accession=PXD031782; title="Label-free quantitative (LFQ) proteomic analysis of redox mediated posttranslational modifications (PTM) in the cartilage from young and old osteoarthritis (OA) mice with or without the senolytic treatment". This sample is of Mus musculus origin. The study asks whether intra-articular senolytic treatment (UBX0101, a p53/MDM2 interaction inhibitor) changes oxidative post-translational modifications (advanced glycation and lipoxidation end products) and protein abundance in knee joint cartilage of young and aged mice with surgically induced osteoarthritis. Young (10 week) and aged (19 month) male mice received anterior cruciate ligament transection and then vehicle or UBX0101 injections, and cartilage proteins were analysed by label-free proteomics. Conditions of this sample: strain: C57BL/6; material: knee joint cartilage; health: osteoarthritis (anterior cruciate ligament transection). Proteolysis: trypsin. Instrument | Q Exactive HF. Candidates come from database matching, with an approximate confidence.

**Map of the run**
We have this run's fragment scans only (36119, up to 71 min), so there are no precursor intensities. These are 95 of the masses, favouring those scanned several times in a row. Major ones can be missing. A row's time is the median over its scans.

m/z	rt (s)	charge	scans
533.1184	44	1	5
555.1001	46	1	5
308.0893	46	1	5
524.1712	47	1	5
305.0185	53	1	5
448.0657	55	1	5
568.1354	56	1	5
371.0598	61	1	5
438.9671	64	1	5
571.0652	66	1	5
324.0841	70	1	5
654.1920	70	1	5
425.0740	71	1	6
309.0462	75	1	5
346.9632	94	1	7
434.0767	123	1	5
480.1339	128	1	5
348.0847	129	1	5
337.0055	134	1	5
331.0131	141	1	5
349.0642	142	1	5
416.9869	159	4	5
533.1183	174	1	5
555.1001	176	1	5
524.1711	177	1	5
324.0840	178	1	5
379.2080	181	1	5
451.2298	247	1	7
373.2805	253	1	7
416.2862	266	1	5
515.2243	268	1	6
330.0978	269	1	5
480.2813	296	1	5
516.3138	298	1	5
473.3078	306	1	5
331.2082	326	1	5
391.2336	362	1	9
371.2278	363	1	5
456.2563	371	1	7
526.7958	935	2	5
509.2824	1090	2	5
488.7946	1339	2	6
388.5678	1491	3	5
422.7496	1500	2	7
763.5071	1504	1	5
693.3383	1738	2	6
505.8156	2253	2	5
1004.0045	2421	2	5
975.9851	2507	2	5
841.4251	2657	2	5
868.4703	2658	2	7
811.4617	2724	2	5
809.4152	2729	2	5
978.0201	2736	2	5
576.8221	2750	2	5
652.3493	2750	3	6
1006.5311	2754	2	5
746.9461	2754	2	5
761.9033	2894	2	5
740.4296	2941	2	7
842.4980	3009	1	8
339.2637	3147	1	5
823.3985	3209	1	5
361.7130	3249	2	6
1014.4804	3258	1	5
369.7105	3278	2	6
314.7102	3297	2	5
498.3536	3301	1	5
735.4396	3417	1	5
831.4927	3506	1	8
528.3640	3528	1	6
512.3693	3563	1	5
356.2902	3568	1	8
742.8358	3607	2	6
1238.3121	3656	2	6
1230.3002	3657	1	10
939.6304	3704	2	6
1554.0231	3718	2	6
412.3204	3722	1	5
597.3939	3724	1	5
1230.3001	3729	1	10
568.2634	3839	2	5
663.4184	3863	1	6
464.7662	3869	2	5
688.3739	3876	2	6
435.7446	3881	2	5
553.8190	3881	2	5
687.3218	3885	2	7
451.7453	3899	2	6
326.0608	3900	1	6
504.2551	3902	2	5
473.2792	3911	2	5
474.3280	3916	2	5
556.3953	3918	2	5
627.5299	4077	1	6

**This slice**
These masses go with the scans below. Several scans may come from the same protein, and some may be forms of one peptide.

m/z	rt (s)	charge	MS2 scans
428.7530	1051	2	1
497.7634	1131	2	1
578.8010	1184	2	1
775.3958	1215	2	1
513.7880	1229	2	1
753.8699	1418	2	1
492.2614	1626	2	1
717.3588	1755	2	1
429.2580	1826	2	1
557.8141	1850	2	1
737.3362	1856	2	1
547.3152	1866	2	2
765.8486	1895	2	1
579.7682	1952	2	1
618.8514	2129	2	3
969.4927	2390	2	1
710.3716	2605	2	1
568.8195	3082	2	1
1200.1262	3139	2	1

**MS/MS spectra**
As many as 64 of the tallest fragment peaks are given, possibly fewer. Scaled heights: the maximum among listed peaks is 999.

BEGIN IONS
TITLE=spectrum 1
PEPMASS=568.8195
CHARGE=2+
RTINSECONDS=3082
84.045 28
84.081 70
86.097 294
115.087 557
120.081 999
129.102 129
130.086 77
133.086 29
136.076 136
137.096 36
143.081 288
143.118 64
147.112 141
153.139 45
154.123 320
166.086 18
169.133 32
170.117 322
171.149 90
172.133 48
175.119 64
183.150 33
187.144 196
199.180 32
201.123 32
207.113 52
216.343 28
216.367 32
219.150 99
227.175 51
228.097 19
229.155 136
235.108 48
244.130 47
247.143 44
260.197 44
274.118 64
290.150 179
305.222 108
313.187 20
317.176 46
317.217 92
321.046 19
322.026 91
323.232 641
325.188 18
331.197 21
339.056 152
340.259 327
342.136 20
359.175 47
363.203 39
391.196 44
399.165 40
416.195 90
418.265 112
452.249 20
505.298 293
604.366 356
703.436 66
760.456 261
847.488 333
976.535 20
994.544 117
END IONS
Candidate: (carb)-VFSGVVSTGLK
Certainty: fairly confident, 90%
Other candidates: none found
Peak identities: y1 at 147.112; y2 at 260.197; y3 at 317.217; y4 at 418.265; y5 at 505.298; y6 at 604.366; y7 at 703.436; y8 at 760.456; y9 at 847.488; b1 at 143.081; b2 at 290.150; y1-H2O at 129.102; y1-NH3 at 130.086; b3-H2O at 359.175; b4-H2O at 416.195; a1 at 115.087; internal FS-CO at 207.113; internal FS at 235.108; internal SGV at 244.130; internal FSGV at 391.196; imm. K-NH3 at 84.081; imm. L/I at 86.097; imm. F at 120.081

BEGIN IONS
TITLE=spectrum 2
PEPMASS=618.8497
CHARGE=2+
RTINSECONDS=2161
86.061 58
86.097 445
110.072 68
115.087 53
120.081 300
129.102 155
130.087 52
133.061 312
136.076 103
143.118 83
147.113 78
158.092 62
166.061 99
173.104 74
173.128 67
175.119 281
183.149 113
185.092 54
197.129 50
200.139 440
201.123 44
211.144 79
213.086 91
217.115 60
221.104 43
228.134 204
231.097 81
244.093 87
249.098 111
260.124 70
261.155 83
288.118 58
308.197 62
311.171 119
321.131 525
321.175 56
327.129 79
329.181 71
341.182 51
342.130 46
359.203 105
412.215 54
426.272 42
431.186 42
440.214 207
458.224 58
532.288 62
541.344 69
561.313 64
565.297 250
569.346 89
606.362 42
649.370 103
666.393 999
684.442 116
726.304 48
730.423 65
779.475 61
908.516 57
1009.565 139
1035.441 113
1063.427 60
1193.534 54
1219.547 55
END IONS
Candidate: (cam)-GLTEIPPIPSR
Certainty: leaning, 65%
Other candidates: something unlisted - doubtful, 35%
Peak identities: y1 at 175.119; y3 at 359.203; y6 at 666.393; y7 at 779.475; y8 at 908.516; y9 at 1009.565; b2 at 228.134; b3 at 329.181; b4 at 458.224; y1-NH3 at 158.092; y6-NH3 at 649.370; b3-H2O at 311.171; b4-H2O at 440.214; a2 at 200.139; internal IP-CO at 183.149; internal PS at 185.092; internal IP at 211.144; internal TE-H2O at 213.086; internal TE at 231.097; internal IPP at 308.197; imm. L/I at 86.097

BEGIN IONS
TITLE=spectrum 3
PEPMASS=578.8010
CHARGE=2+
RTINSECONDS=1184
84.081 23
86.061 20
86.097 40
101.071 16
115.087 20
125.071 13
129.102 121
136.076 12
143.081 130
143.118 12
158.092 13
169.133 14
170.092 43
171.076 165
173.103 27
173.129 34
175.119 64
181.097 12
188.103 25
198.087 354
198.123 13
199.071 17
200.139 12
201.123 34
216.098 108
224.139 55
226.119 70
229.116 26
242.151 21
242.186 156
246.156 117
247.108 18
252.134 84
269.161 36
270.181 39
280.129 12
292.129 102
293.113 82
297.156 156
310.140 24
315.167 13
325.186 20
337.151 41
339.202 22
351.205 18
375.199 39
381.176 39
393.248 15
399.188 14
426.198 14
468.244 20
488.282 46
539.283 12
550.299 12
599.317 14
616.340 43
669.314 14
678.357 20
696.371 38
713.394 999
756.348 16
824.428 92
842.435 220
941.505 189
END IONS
Candidate: (cam)-GTVEPQLEAR
Certainty: leaning, 70%
Other candidates: something unlisted - doubtful, 30%
Peak identities: y1 at 175.119; y2 at 246.156; y3 at 375.199; y4 at 488.282; y5 at 616.340; y6 at 713.394; y7 at 842.435; y8 at 941.505; b2 at 216.098; b3 at 315.167; b6 at 669.314; y1-NH3 at 158.092; y5-NH3 at 599.317; y6-NH3 at 696.371; y7-H2O at 824.428; b2-H2O at 198.087; b3-H2O at 297.156; b4-H2O at 426.198; a2 at 188.103; internal TV-CO at 173.129; internal PQ-CO at 198.123; internal TV at 201.123; internal PQ at 226.119; internal VE at 229.116; internal QL at 242.151; internal PQL at 339.202; internal EPQL at 468.244; internal PQLEA at 539.283; imm. L/I at 86.097; imm. Q at 101.071

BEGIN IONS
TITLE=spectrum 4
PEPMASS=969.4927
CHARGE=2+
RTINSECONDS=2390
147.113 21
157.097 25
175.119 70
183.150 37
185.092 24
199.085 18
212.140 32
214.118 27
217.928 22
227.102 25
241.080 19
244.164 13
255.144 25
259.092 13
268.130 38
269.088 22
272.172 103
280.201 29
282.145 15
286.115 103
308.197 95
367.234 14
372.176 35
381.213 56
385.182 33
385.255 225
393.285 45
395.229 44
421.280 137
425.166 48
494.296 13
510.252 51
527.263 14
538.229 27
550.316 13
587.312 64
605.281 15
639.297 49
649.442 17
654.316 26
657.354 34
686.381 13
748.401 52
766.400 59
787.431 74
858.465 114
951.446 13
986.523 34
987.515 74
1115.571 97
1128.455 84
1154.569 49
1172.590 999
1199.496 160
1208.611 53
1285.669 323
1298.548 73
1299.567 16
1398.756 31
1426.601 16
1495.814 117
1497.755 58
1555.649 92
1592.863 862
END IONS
Candidate: EESPPLIGQQ(deam)ATVSDIPR
Certainty: tentative, 55%
Other candidates: EESPPLIGQ(deam)QATVSDIPR - tentative, 40%
Too few site-determining ions to place the modification firmly.
Peak identities (first sequence): y1 at 175.119; y2 at 272.172; y3 at 385.255; y5 at 587.312; y6 at 686.381; y7 at 787.431; y8 at 858.465; y9 at 987.515; y10 at 1115.571; y11 at 1172.590; y12 at 1285.669; y13 at 1398.756; y14 at 1495.814; y14++ at 748.401; y15 at 1592.863; b2 at 259.092; b7 at 766.400; y2-NH3 at 255.144; y11-H2O at 1154.569; b2-H2O at 241.080; b4-H2O at 425.166; internal SP-CO at 157.097; internal SP at 185.092; internal SPP at 282.145; internal PPL at 308.197; internal SPPL at 395.229; internal PPLI at 421.280

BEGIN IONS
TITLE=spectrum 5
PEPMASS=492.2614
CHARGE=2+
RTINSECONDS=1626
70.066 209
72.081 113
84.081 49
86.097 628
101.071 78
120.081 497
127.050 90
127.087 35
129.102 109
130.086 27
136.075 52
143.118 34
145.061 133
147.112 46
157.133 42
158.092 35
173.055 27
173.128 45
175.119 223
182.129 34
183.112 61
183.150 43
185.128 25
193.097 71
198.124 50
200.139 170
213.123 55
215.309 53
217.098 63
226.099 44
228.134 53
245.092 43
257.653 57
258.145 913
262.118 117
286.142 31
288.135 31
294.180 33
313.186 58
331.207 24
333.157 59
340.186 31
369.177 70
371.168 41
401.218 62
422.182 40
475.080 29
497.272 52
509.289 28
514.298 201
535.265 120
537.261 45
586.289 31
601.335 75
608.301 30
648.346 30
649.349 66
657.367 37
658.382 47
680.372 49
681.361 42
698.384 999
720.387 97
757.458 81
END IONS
Candidate: (cam)-DLPSPIER
Certainty: fairly confident, 85%
Other candidates: something unlisted - doubtful, 15%
Peak identities: y1 at 175.119; y4 at 514.298; y4++ at 257.653; y5 at 601.335; y6 at 698.384; b1 at 173.055; b2 at 286.142; b6 at 680.372; y1-NH3 at 158.092; y4-NH3 at 497.272; y6-NH3 at 681.361; a1 at 145.061; a2 at 258.145; internal PIE at 340.186; imm. P at 70.066; imm. L/I at 86.097

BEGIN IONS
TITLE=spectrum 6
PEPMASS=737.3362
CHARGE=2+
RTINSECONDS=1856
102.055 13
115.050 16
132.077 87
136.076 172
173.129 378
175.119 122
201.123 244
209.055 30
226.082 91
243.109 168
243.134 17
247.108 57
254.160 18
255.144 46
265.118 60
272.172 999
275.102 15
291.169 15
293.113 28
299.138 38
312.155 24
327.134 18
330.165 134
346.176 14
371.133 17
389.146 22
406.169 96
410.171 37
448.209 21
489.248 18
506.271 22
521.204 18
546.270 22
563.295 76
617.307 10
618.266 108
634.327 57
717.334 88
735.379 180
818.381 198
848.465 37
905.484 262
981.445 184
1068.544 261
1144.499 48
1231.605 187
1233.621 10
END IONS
Candidate: SLEYYTVAC(cam)DPR
Certainty: confident, 99%
Other candidates: none found
Peak identities: y1 at 175.119; y2 at 272.172; y5 at 618.266; y6 at 717.334; y7 at 818.381; y8 at 981.445; y9 at 1144.499; b2 at 201.123; b3 at 330.165; y2-H2O at 254.160; y2-NH3 at 255.144; b3-H2O at 312.155; a2 at 173.129; internal LE at 243.134; internal YT-H2O at 247.108; internal YT at 265.118; internal EY-H2O at 275.102; internal EY at 293.113; internal YY-CO at 299.138; internal YY at 327.134; imm. E at 102.055; imm. Y at 136.076

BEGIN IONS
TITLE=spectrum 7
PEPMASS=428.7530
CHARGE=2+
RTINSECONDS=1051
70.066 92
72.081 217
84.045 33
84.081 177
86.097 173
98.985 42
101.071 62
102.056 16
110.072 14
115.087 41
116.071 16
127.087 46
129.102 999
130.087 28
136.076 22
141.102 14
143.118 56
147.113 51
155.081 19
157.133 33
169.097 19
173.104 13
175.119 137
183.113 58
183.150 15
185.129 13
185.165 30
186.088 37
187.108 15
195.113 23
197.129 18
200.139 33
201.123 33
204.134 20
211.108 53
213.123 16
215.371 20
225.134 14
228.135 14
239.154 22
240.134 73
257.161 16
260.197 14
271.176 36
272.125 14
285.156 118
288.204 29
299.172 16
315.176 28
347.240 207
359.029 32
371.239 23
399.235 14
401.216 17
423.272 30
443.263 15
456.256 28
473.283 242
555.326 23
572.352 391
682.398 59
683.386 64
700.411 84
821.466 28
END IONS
Candidate: (cam)-VQVGQLR
Certainty: fairly confident, 90%
Other candidates: none found
Peak identities: y1 at 175.119; y2 at 288.204; y4 at 473.283; y5 at 572.352; y6 at 700.411; b2 at 285.156; y2-NH3 at 271.176; y3-NH3 at 399.235; y4-NH3 at 456.256; y5-NH3 at 555.326; y6-NH3 at 683.386; a1 at 129.102; a2 at 257.161; internal GQ at 186.088; internal QV-CO at 200.139; internal QV at 228.135; internal GQL at 299.172; imm. V at 72.081; imm. Q-NH3 at 84.045; imm. L/I at 86.097; imm. Q at 101.071

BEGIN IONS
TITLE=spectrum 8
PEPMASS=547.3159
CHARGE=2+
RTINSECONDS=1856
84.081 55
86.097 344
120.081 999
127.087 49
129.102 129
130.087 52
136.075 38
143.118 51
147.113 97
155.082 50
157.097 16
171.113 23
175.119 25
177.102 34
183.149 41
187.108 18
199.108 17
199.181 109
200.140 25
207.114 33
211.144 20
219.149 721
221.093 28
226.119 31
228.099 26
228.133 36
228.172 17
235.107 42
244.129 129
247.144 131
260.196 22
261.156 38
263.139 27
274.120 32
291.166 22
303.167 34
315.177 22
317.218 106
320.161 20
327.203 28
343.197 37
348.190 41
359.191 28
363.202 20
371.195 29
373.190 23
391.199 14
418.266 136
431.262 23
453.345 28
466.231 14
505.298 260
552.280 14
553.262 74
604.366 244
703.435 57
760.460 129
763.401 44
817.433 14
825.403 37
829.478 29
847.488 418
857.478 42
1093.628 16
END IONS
Against scan 1, this peptide measures about 43.01 Da lighter. The peaks in common include that scan's y2, y3, y4, y5, y6, y7, y8 and y9. Shifted by that mass: that scan's b2 to 247.144.
Candidate: VFSGVVSTGLK
Certainty: confident, 99%
Other candidates: none found
Peak identities: y1 at 147.113; y2 at 260.196; y3 at 317.218; y4 at 418.266; y5 at 505.298; y6 at 604.366; y7 at 703.435; y8 at 760.460; y9 at 847.488; b2 at 247.144; b4 at 391.199; y1-H2O at 129.102; y1-NH3 at 130.087; y9-H2O at 829.478; b4-H2O at 373.190; a2 at 219.149; a4 at 363.202; precursor at 1093.628; internal GL-CO at 143.118; internal GV at 157.097; internal GL at 171.113; internal VS at 187.108; internal FS-CO at 207.114; internal SGV-H2O at 226.119; internal FS at 235.107; internal SGV at 244.129; internal SGVV at 343.197; internal STGL at 359.191; imm. K-NH3 at 84.081; imm. L/I at 86.097; imm. F at 120.081

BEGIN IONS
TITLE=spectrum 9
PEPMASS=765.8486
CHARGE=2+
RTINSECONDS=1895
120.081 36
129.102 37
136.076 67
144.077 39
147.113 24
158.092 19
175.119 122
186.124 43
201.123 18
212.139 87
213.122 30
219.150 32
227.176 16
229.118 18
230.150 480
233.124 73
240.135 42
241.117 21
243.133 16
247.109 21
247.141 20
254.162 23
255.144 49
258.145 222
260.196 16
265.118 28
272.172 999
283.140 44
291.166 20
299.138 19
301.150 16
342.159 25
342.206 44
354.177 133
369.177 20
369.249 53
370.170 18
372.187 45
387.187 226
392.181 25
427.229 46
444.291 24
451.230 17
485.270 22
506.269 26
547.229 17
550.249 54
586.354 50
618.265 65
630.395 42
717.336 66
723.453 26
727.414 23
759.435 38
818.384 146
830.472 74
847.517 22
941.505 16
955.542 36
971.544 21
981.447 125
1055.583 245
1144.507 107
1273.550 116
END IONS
Against scan 6, this peptide measures about 57.02 Da heavier. Shared peaks include that scan's y1, y2, y5, y6, y7 and y8. Moved by the same mass: scan 6's b2 to 258.145, b3 to 387.187.
Candidate: (cam)-SLEYYTVAC(cam)DPR
Certainty: leaning, 70%
Other candidates: something unlisted - doubtful, 30%
Peak identities: y1 at 175.119; y2 at 272.172; y4 at 547.229; y5 at 618.265; y6 at 717.336; y7 at 818.384; y8 at 981.447; y10 at 1273.550; b2 at 258.145; b3 at 387.187; b4 at 550.249; b9 at 1144.507; y1-NH3 at 158.092; y2-H2O at 254.162; y2-NH3 at 255.144; y3-NH3 at 370.170; b2-H2O at 240.135; b3-H2O at 369.177; a2 at 230.150; internal TV at 201.123; internal LE at 243.133; internal YT-H2O at 247.109; internal YT at 265.118; imm. Y at 136.076

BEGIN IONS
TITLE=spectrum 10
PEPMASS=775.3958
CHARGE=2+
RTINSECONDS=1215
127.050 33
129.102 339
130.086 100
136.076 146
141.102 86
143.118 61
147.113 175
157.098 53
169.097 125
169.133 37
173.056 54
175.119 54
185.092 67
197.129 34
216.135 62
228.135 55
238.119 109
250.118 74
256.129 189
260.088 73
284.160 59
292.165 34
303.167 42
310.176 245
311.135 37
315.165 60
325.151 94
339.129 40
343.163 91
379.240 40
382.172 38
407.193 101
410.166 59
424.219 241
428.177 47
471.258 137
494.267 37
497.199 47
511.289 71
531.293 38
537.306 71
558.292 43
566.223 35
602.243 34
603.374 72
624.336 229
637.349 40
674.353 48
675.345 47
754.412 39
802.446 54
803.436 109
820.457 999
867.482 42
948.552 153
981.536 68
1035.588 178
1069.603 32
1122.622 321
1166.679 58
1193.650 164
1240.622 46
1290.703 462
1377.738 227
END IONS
Candidate: GDSPASSKPVSINYK
Certainty: confident, 99%
Other candidates: none found
Peak identities: y1 at 147.113; y2 at 310.176; y3 at 424.219; y4 at 537.306; y5 at 624.336; y7 at 820.457; y8 at 948.552; y9 at 1035.588; y10 at 1122.622; y11 at 1193.650; y12 at 1290.703; y13 at 1377.738; b2 at 173.056; b3 at 260.088; b5 at 428.177; b7 at 602.243; b13 at 1240.622; y1-H2O at 129.102; y1-NH3 at 130.086; y2-H2O at 292.165; y3-NH3 at 407.193; y7-H2O at 802.446; y7-NH3 at 803.436; y12-NH3++ at 637.349; b4-H2O at 339.129; b5-H2O at 410.166; b6-H2O at 497.199; internal PA-CO at 141.102; internal SP-CO at 157.098; internal PA at 169.097; internal PV-CO at 169.133; internal SP at 185.092; internal PV at 197.129; internal SK at 216.135; internal IN at 228.135; internal SPA-H2O at 238.119; internal SPA at 256.129; internal PVS at 284.160; internal SSK at 303.167; internal SIN at 315.165; internal SPAS at 343.163; internal PASSK at 471.258; internal PVSIN at 511.289; internal PVSINY at 674.353; imm. Y at 136.076

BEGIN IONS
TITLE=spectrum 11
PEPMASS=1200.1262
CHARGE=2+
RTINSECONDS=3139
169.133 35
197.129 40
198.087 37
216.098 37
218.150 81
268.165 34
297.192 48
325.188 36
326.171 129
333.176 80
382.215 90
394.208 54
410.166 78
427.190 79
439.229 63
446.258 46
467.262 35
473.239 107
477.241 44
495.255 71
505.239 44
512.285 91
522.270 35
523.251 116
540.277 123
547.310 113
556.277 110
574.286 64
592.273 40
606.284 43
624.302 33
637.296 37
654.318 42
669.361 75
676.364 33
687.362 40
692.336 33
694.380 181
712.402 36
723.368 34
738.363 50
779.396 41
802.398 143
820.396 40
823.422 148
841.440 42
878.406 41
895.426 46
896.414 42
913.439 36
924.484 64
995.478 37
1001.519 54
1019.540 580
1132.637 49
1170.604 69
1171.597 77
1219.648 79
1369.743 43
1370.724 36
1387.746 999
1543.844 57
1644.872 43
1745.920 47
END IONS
Candidate: (cam)-ASGPGLNTTGVPASLPVEFTIDAK
Certainty: doubtful, 35%
Other candidates: something unlisted - leaning, 65%
Peak identities: y2 at 218.150; y3 at 333.176; y4 at 446.258; y5 at 547.310; y6 at 694.380; y7 at 823.422; y9 at 1019.540; y10 at 1132.637; y11 at 1219.648; y13 at 1387.746; y15 at 1543.844; y16 at 1644.872; y17 at 1745.920; b2 at 216.098; b5 at 427.190; b6 at 540.277; b7 at 654.318; b10 at 913.439; y6-H2O at 676.364; y9-H2O at 1001.519; y13-H2O at 1369.743; y13-NH3 at 1370.724; b2-H2O at 198.087; b6-H2O at 522.270; b7-NH3 at 637.296; b10-H2O at 895.426; b10-NH3 at 896.414; b11-NH3 at 995.478; a6 at 512.285; internal VP-CO at 169.133; internal VP at 197.129; internal PGL at 268.165; internal GPGL at 325.188; internal PVE at 326.171; internal PVEF at 473.239; internal PVEFT at 574.286

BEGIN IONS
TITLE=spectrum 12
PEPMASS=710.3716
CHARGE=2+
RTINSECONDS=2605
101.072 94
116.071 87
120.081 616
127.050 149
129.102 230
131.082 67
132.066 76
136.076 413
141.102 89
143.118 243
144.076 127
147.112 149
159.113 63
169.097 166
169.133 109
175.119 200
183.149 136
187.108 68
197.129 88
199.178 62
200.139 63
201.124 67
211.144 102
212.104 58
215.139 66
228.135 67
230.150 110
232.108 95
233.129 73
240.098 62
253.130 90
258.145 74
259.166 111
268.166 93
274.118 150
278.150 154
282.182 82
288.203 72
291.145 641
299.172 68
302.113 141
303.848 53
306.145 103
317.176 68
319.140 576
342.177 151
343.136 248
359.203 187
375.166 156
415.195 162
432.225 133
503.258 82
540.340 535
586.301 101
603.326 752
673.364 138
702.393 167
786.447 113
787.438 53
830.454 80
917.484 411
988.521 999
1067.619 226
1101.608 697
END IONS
Candidate: (cam)-NFLASQVPFPSR
Certainty: tentative, 45%
Other candidates: something unlisted - tentative, 55%
Peak identities: y1 at 175.119; y3 at 359.203; y5 at 603.326; y6 at 702.393; y7 at 830.454; y8 at 917.484; y9 at 988.521; y10 at 1101.608; b2 at 319.140; b3 at 432.225; b4 at 503.258; y3-NH3 at 342.177; y5-NH3 at 586.301; b2-NH3 at 302.113; b3-NH3 at 415.195; a1 at 144.076; a2 at 291.145; internal VP-CO at 169.133; internal VP at 197.129; internal QV-CO at 200.139; internal QV at 228.135; imm. Q at 101.072; imm. F at 120.081

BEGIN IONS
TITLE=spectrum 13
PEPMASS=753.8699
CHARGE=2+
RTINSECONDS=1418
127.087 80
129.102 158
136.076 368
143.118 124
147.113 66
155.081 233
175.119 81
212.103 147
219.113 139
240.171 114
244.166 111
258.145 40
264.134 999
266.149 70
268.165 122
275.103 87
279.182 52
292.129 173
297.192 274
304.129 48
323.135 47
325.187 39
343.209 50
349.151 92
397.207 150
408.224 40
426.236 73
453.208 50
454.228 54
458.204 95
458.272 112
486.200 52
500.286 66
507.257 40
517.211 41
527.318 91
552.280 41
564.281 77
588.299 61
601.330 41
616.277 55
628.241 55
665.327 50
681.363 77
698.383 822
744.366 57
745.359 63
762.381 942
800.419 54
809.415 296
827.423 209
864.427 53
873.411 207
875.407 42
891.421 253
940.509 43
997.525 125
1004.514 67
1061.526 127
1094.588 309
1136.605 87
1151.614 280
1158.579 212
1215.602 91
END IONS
Candidate: (cam)-AYGPGIEPTGNM(ox)VK
Certainty: doubtful, 35%
Other candidates: something unlisted - leaning, 65%
Peak identities: y1 at 147.113; y4 at 507.257; y5 at 564.281; y6 at 665.327; y7 at 762.381; y8 at 891.421; y9 at 1004.514; y10 at 1061.526; y11 at 1158.579; y12 at 1215.602; b2 at 292.129; b3 at 349.151; b7 at 745.359; y1-H2O at 129.102; y6-CH4SO at 601.330; y7-CH4SO at 698.383; y7-H2O at 744.366; y8-CH4SO at 827.423; y8-H2O at 873.411; y9-CH4SO at 940.509; y10-CH4SO at 997.525; y11-CH4SO at 1094.588; a2 at 264.134; internal GP-CO at 127.087; internal GP at 155.081; internal GPG at 212.103; internal PGI at 268.165; internal GPGI at 325.187; internal PGIE at 397.207; internal PTGNM(ox)V at 616.277; imm. Y at 136.076

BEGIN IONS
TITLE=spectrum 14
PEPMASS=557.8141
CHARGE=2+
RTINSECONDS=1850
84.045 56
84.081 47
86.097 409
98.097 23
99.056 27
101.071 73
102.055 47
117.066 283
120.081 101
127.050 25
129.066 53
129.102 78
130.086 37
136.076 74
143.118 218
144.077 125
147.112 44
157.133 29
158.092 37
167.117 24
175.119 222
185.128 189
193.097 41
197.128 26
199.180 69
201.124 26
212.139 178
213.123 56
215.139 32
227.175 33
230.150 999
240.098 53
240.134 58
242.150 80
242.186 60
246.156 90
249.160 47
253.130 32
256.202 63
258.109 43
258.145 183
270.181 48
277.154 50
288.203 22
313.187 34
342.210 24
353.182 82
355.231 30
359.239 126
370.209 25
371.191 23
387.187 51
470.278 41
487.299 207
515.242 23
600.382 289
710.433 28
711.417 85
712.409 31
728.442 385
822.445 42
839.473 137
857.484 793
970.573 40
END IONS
Candidate: (cam)-SLEQLQLAR
Certainty: fairly confident, 85%
Other candidates: something unlisted - doubtful, 15%
Peak identities: y1 at 175.119; y2 at 246.156; y3 at 359.239; y4 at 487.299; y5 at 600.382; y6 at 728.442; y7 at 857.484; y8 at 970.573; b2 at 258.145; b3 at 387.187; b4 at 515.242; y1-NH3 at 158.092; y3-NH3 at 342.210; y6-NH3 at 711.417; y7-H2O at 839.473; b2-H2O at 240.134; a1 at 117.066; a2 at 230.150; internal LA-CO at 157.133; internal LA at 185.128; internal EQ-H2O at 240.098; internal QL at 242.150; internal EQ at 258.109; internal QLA at 313.187; internal LEQ-H2O at 353.182; internal LQL at 355.231; internal QLQ at 370.209; internal LEQ at 371.191; imm. E-H2O at 84.045; imm. L/I at 86.097; imm. Q at 101.071; imm. E at 102.055

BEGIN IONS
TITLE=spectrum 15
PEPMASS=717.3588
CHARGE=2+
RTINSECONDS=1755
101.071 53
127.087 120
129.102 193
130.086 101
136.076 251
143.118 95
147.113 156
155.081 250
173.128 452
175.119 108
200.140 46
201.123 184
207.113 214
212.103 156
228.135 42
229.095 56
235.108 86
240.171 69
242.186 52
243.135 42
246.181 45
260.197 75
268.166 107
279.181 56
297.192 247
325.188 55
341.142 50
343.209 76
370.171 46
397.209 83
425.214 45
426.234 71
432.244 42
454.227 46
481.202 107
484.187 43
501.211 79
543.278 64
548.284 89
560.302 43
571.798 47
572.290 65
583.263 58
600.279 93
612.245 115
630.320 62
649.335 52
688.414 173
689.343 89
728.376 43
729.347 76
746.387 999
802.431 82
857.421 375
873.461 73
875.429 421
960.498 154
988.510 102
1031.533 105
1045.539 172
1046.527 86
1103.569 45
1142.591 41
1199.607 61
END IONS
Candidate: AYGPGIEPTGNMVK
Certainty: confident, 99%
Other candidates: none found
Peak identities: y1 at 147.113; y2 at 246.181; y5 at 548.284; y6 at 649.335; y7 at 746.387; y8 at 875.429; y9 at 988.510; y10 at 1045.539; y11 at 1142.591; y11++ at 571.798; y12 at 1199.607; b2 at 235.108; y1-H2O at 129.102; y1-NH3 at 130.086; y7-H2O at 728.376; y8-H2O at 857.421; a2 at 207.113; internal GP-CO at 127.087; internal GP at 155.081; internal GPG at 212.103; internal IE at 243.135; internal PGI at 268.166; internal GPGI at 325.188; internal PTGN at 370.171; internal PGIE at 397.209; internal PTGNM at 501.211; internal PTGNMV at 600.279; imm. Y at 136.076

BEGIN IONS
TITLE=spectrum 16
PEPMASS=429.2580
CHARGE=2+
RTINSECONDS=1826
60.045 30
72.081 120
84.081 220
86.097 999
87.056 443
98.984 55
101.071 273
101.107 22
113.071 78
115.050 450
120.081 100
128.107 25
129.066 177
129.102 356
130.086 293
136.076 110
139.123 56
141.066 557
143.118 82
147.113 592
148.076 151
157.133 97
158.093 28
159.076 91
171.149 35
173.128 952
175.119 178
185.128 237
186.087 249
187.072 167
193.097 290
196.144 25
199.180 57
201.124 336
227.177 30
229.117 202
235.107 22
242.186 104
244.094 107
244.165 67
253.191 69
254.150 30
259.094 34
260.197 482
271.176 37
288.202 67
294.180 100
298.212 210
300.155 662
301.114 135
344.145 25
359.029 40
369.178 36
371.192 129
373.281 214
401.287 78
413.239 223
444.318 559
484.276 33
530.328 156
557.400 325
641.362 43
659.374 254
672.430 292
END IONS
Candidate: GGADIALLK
Certainty: confident, 99%
Other candidates: none found
Peak identities: y1 at 147.113; y2 at 260.197; y3 at 373.281; y4 at 444.318; y5 at 557.400; y6 at 672.430; b2 at 115.050; b3 at 186.087; b4 at 301.114; y1-H2O at 129.102; y1-NH3 at 130.086; y2-H2O at 242.186; a2 at 87.056; a3 at 158.093; internal GAD at 244.094; internal IAL at 298.212; internal ADI at 300.155; internal ADIA at 371.192; internal DIAL at 413.239; imm. K-NH3 at 84.081; imm. L/I at 86.097; imm. K at 101.107

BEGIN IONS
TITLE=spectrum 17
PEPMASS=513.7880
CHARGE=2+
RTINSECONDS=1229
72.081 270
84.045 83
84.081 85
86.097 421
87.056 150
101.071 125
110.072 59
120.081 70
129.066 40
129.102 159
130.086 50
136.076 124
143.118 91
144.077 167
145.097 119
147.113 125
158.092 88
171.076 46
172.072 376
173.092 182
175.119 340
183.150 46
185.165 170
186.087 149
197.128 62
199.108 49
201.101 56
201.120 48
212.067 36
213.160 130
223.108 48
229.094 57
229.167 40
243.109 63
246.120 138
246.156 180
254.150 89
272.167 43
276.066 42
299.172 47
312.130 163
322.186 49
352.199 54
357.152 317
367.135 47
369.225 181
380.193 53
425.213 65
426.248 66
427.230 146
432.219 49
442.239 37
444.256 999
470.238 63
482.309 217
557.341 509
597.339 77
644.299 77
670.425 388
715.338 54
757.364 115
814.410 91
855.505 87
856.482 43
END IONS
Candidate: (cam)-GGGQIIPTAR
Certainty: leaning, 70%
Other candidates: something unlisted - doubtful, 30%
Peak identities: y1 at 175.119; y2 at 246.156; y4 at 444.256; y5 at 557.341; y6 at 670.425; y8 at 855.505; b2 at 172.072; b3 at 229.094; b4 at 357.152; b5 at 470.238; y1-NH3 at 158.092; y4-H2O at 426.248; y4-NH3 at 427.230; a1 at 87.056; a2 at 144.077; a3 at 201.101; a5 at 442.239; internal TA-CO at 145.097; internal TA at 173.092; internal GQ at 186.087; internal PT at 199.108; internal GGQ at 243.109; internal GQI at 299.172; imm. Q-NH3 at 84.045; imm. L/I at 86.097; imm. Q at 101.071

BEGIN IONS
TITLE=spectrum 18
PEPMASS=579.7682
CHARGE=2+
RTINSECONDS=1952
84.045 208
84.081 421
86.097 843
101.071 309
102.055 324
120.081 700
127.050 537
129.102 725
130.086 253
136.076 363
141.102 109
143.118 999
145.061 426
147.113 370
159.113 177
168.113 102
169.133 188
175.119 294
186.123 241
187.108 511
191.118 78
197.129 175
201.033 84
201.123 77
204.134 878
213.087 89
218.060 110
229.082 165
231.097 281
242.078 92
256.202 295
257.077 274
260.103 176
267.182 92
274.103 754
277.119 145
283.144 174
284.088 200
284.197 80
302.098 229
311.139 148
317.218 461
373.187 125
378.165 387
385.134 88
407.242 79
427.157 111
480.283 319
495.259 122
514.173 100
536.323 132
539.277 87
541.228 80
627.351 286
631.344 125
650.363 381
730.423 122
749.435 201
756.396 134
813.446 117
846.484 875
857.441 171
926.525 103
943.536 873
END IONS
Candidate: (cam)-DETEFYLGK
Certainty: leaning, 65%
Other candidates: DE(cam)TEFYLGK - doubtful, 5%; something unlisted - doubtful, 30%
Too few site-determining ions to place the modification firmly.
Peak identities (first sequence): y1 at 147.113; y2 at 204.134; y3 at 317.218; y4 at 480.283; y5 at 627.351; y6 at 756.396; y7 at 857.441; b2 at 302.098; y1-H2O at 129.102; y1-NH3 at 130.086; y2-H2O at 186.123; y2-NH3 at 187.108; b2-H2O at 284.088; b3-H2O at 385.134; b4-H2O at 514.173; a1 at 145.061; a2 at 274.103; internal TEF at 378.165; internal TEFY at 541.228; imm. E-H2O at 84.045; imm. K-NH3 at 84.081; imm. L/I at 86.097; imm. E at 102.055; imm. F at 120.081; imm. Y at 136.076

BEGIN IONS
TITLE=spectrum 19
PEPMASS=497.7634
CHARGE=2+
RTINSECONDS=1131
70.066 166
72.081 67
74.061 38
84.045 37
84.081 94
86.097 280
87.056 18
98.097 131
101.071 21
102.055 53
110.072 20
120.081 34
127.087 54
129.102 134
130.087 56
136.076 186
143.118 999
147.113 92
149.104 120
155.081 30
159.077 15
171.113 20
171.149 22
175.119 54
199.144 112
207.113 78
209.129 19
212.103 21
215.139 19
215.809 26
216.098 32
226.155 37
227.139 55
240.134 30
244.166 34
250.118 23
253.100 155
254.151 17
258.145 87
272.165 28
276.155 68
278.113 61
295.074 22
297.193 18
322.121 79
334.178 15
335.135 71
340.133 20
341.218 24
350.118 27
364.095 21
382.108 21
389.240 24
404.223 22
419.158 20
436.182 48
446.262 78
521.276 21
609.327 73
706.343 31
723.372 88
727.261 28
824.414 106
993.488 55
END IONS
Candidate: (cam)-ITNYGIEK
Certainty: fairly confident, 90%
Other candidates: none found
Peak identities: y1 at 147.113; y2 at 276.155; y3 at 389.240; y4 at 446.262; y5 at 609.327; y6 at 723.372; y7 at 824.414; b1 at 171.113; b2 at 272.165; y1-H2O at 129.102; y1-NH3 at 130.087; y2-H2O at 258.145; y6-NH3 at 706.343; b2-H2O at 254.151; a1 at 143.118; a2 at 244.166; internal TN at 216.098; internal NY-CO at 250.118; internal NY at 278.113; internal YGI at 334.178; internal NYG at 335.135; internal TNYG at 436.182; imm. T at 74.061; imm. E-H2O at 84.045; imm. K-NH3 at 84.081; imm. L/I at 86.097; imm. N at 87.056; imm. E at 102.055; imm. Y at 136.076

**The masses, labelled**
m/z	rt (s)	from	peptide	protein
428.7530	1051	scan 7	(cam)-VQVGQLR	Prss34
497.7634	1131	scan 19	(cam)-ITNYGIEK	Kera
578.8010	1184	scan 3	(cam)-GTVEPQLEAR (uncertain)	Flna, if the peptide is right
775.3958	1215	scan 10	GDSPASSKPVSINYK	Fn1
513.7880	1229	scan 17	(cam)-GGGQIIPTAR (uncertain)	Eef2 (or a close relative), if the peptide is right
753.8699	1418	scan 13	(cam)-AYGPGIEPTGNM(ox)VK (only a guess)	Flna, if the peptide is right
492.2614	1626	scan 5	(cam)-DLPSPIER	Ighg2b
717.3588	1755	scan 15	AYGPGIEPTGNMVK	Flna
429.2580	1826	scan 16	GGADIALLK	Prss34
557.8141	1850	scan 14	(cam)-SLEQLQLAR	Kera
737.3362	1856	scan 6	SLEYYTVAC(cam)DPR	Ear1
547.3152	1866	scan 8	VFSGVVSTGLK	Eef2
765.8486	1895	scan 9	(cam)-SLEYYTVAC(cam)DPR (uncertain)	Ear1, if the peptide is right
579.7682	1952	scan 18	(cam)-DETEFYLGK (uncertain)	Rpl35a, if the peptide is right
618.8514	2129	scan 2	(cam)-GLTEIPPIPSR (uncertain)	Kera, if the peptide is right
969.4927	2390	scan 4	EESPPLIGQQ(deam)ATVSDIPR (site uncertain)	Fn1
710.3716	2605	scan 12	(cam)-NFLASQVPFPSR (only a guess)	Hsd17b10, if the peptide is right
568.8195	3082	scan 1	(carb)-VFSGVVSTGLK	Eef2
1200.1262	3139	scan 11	(cam)-ASGPGLNTTGVPASLPVEFTIDAK (only a guess)	Flna, if the peptide is right

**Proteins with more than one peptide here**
- Scans 4 and 10: 2 peptides of Fibronectin (Fn1, P11276). These scans cover residues 1525-1542 and 1615-1629 of its 2477 residues.
- Scans 7 and 16: 2 peptides of Mast cell protease-11 (Prss34, Q80UR4). These scans cover residues 95-101 and 128-136 of its 318 residues.
- Scans 14 and 19: 2 peptides of Keratocan (Kera, O35367). These scans cover residues 108-115 and 144-152 of its 351 residues. Scan 2 may belong here too.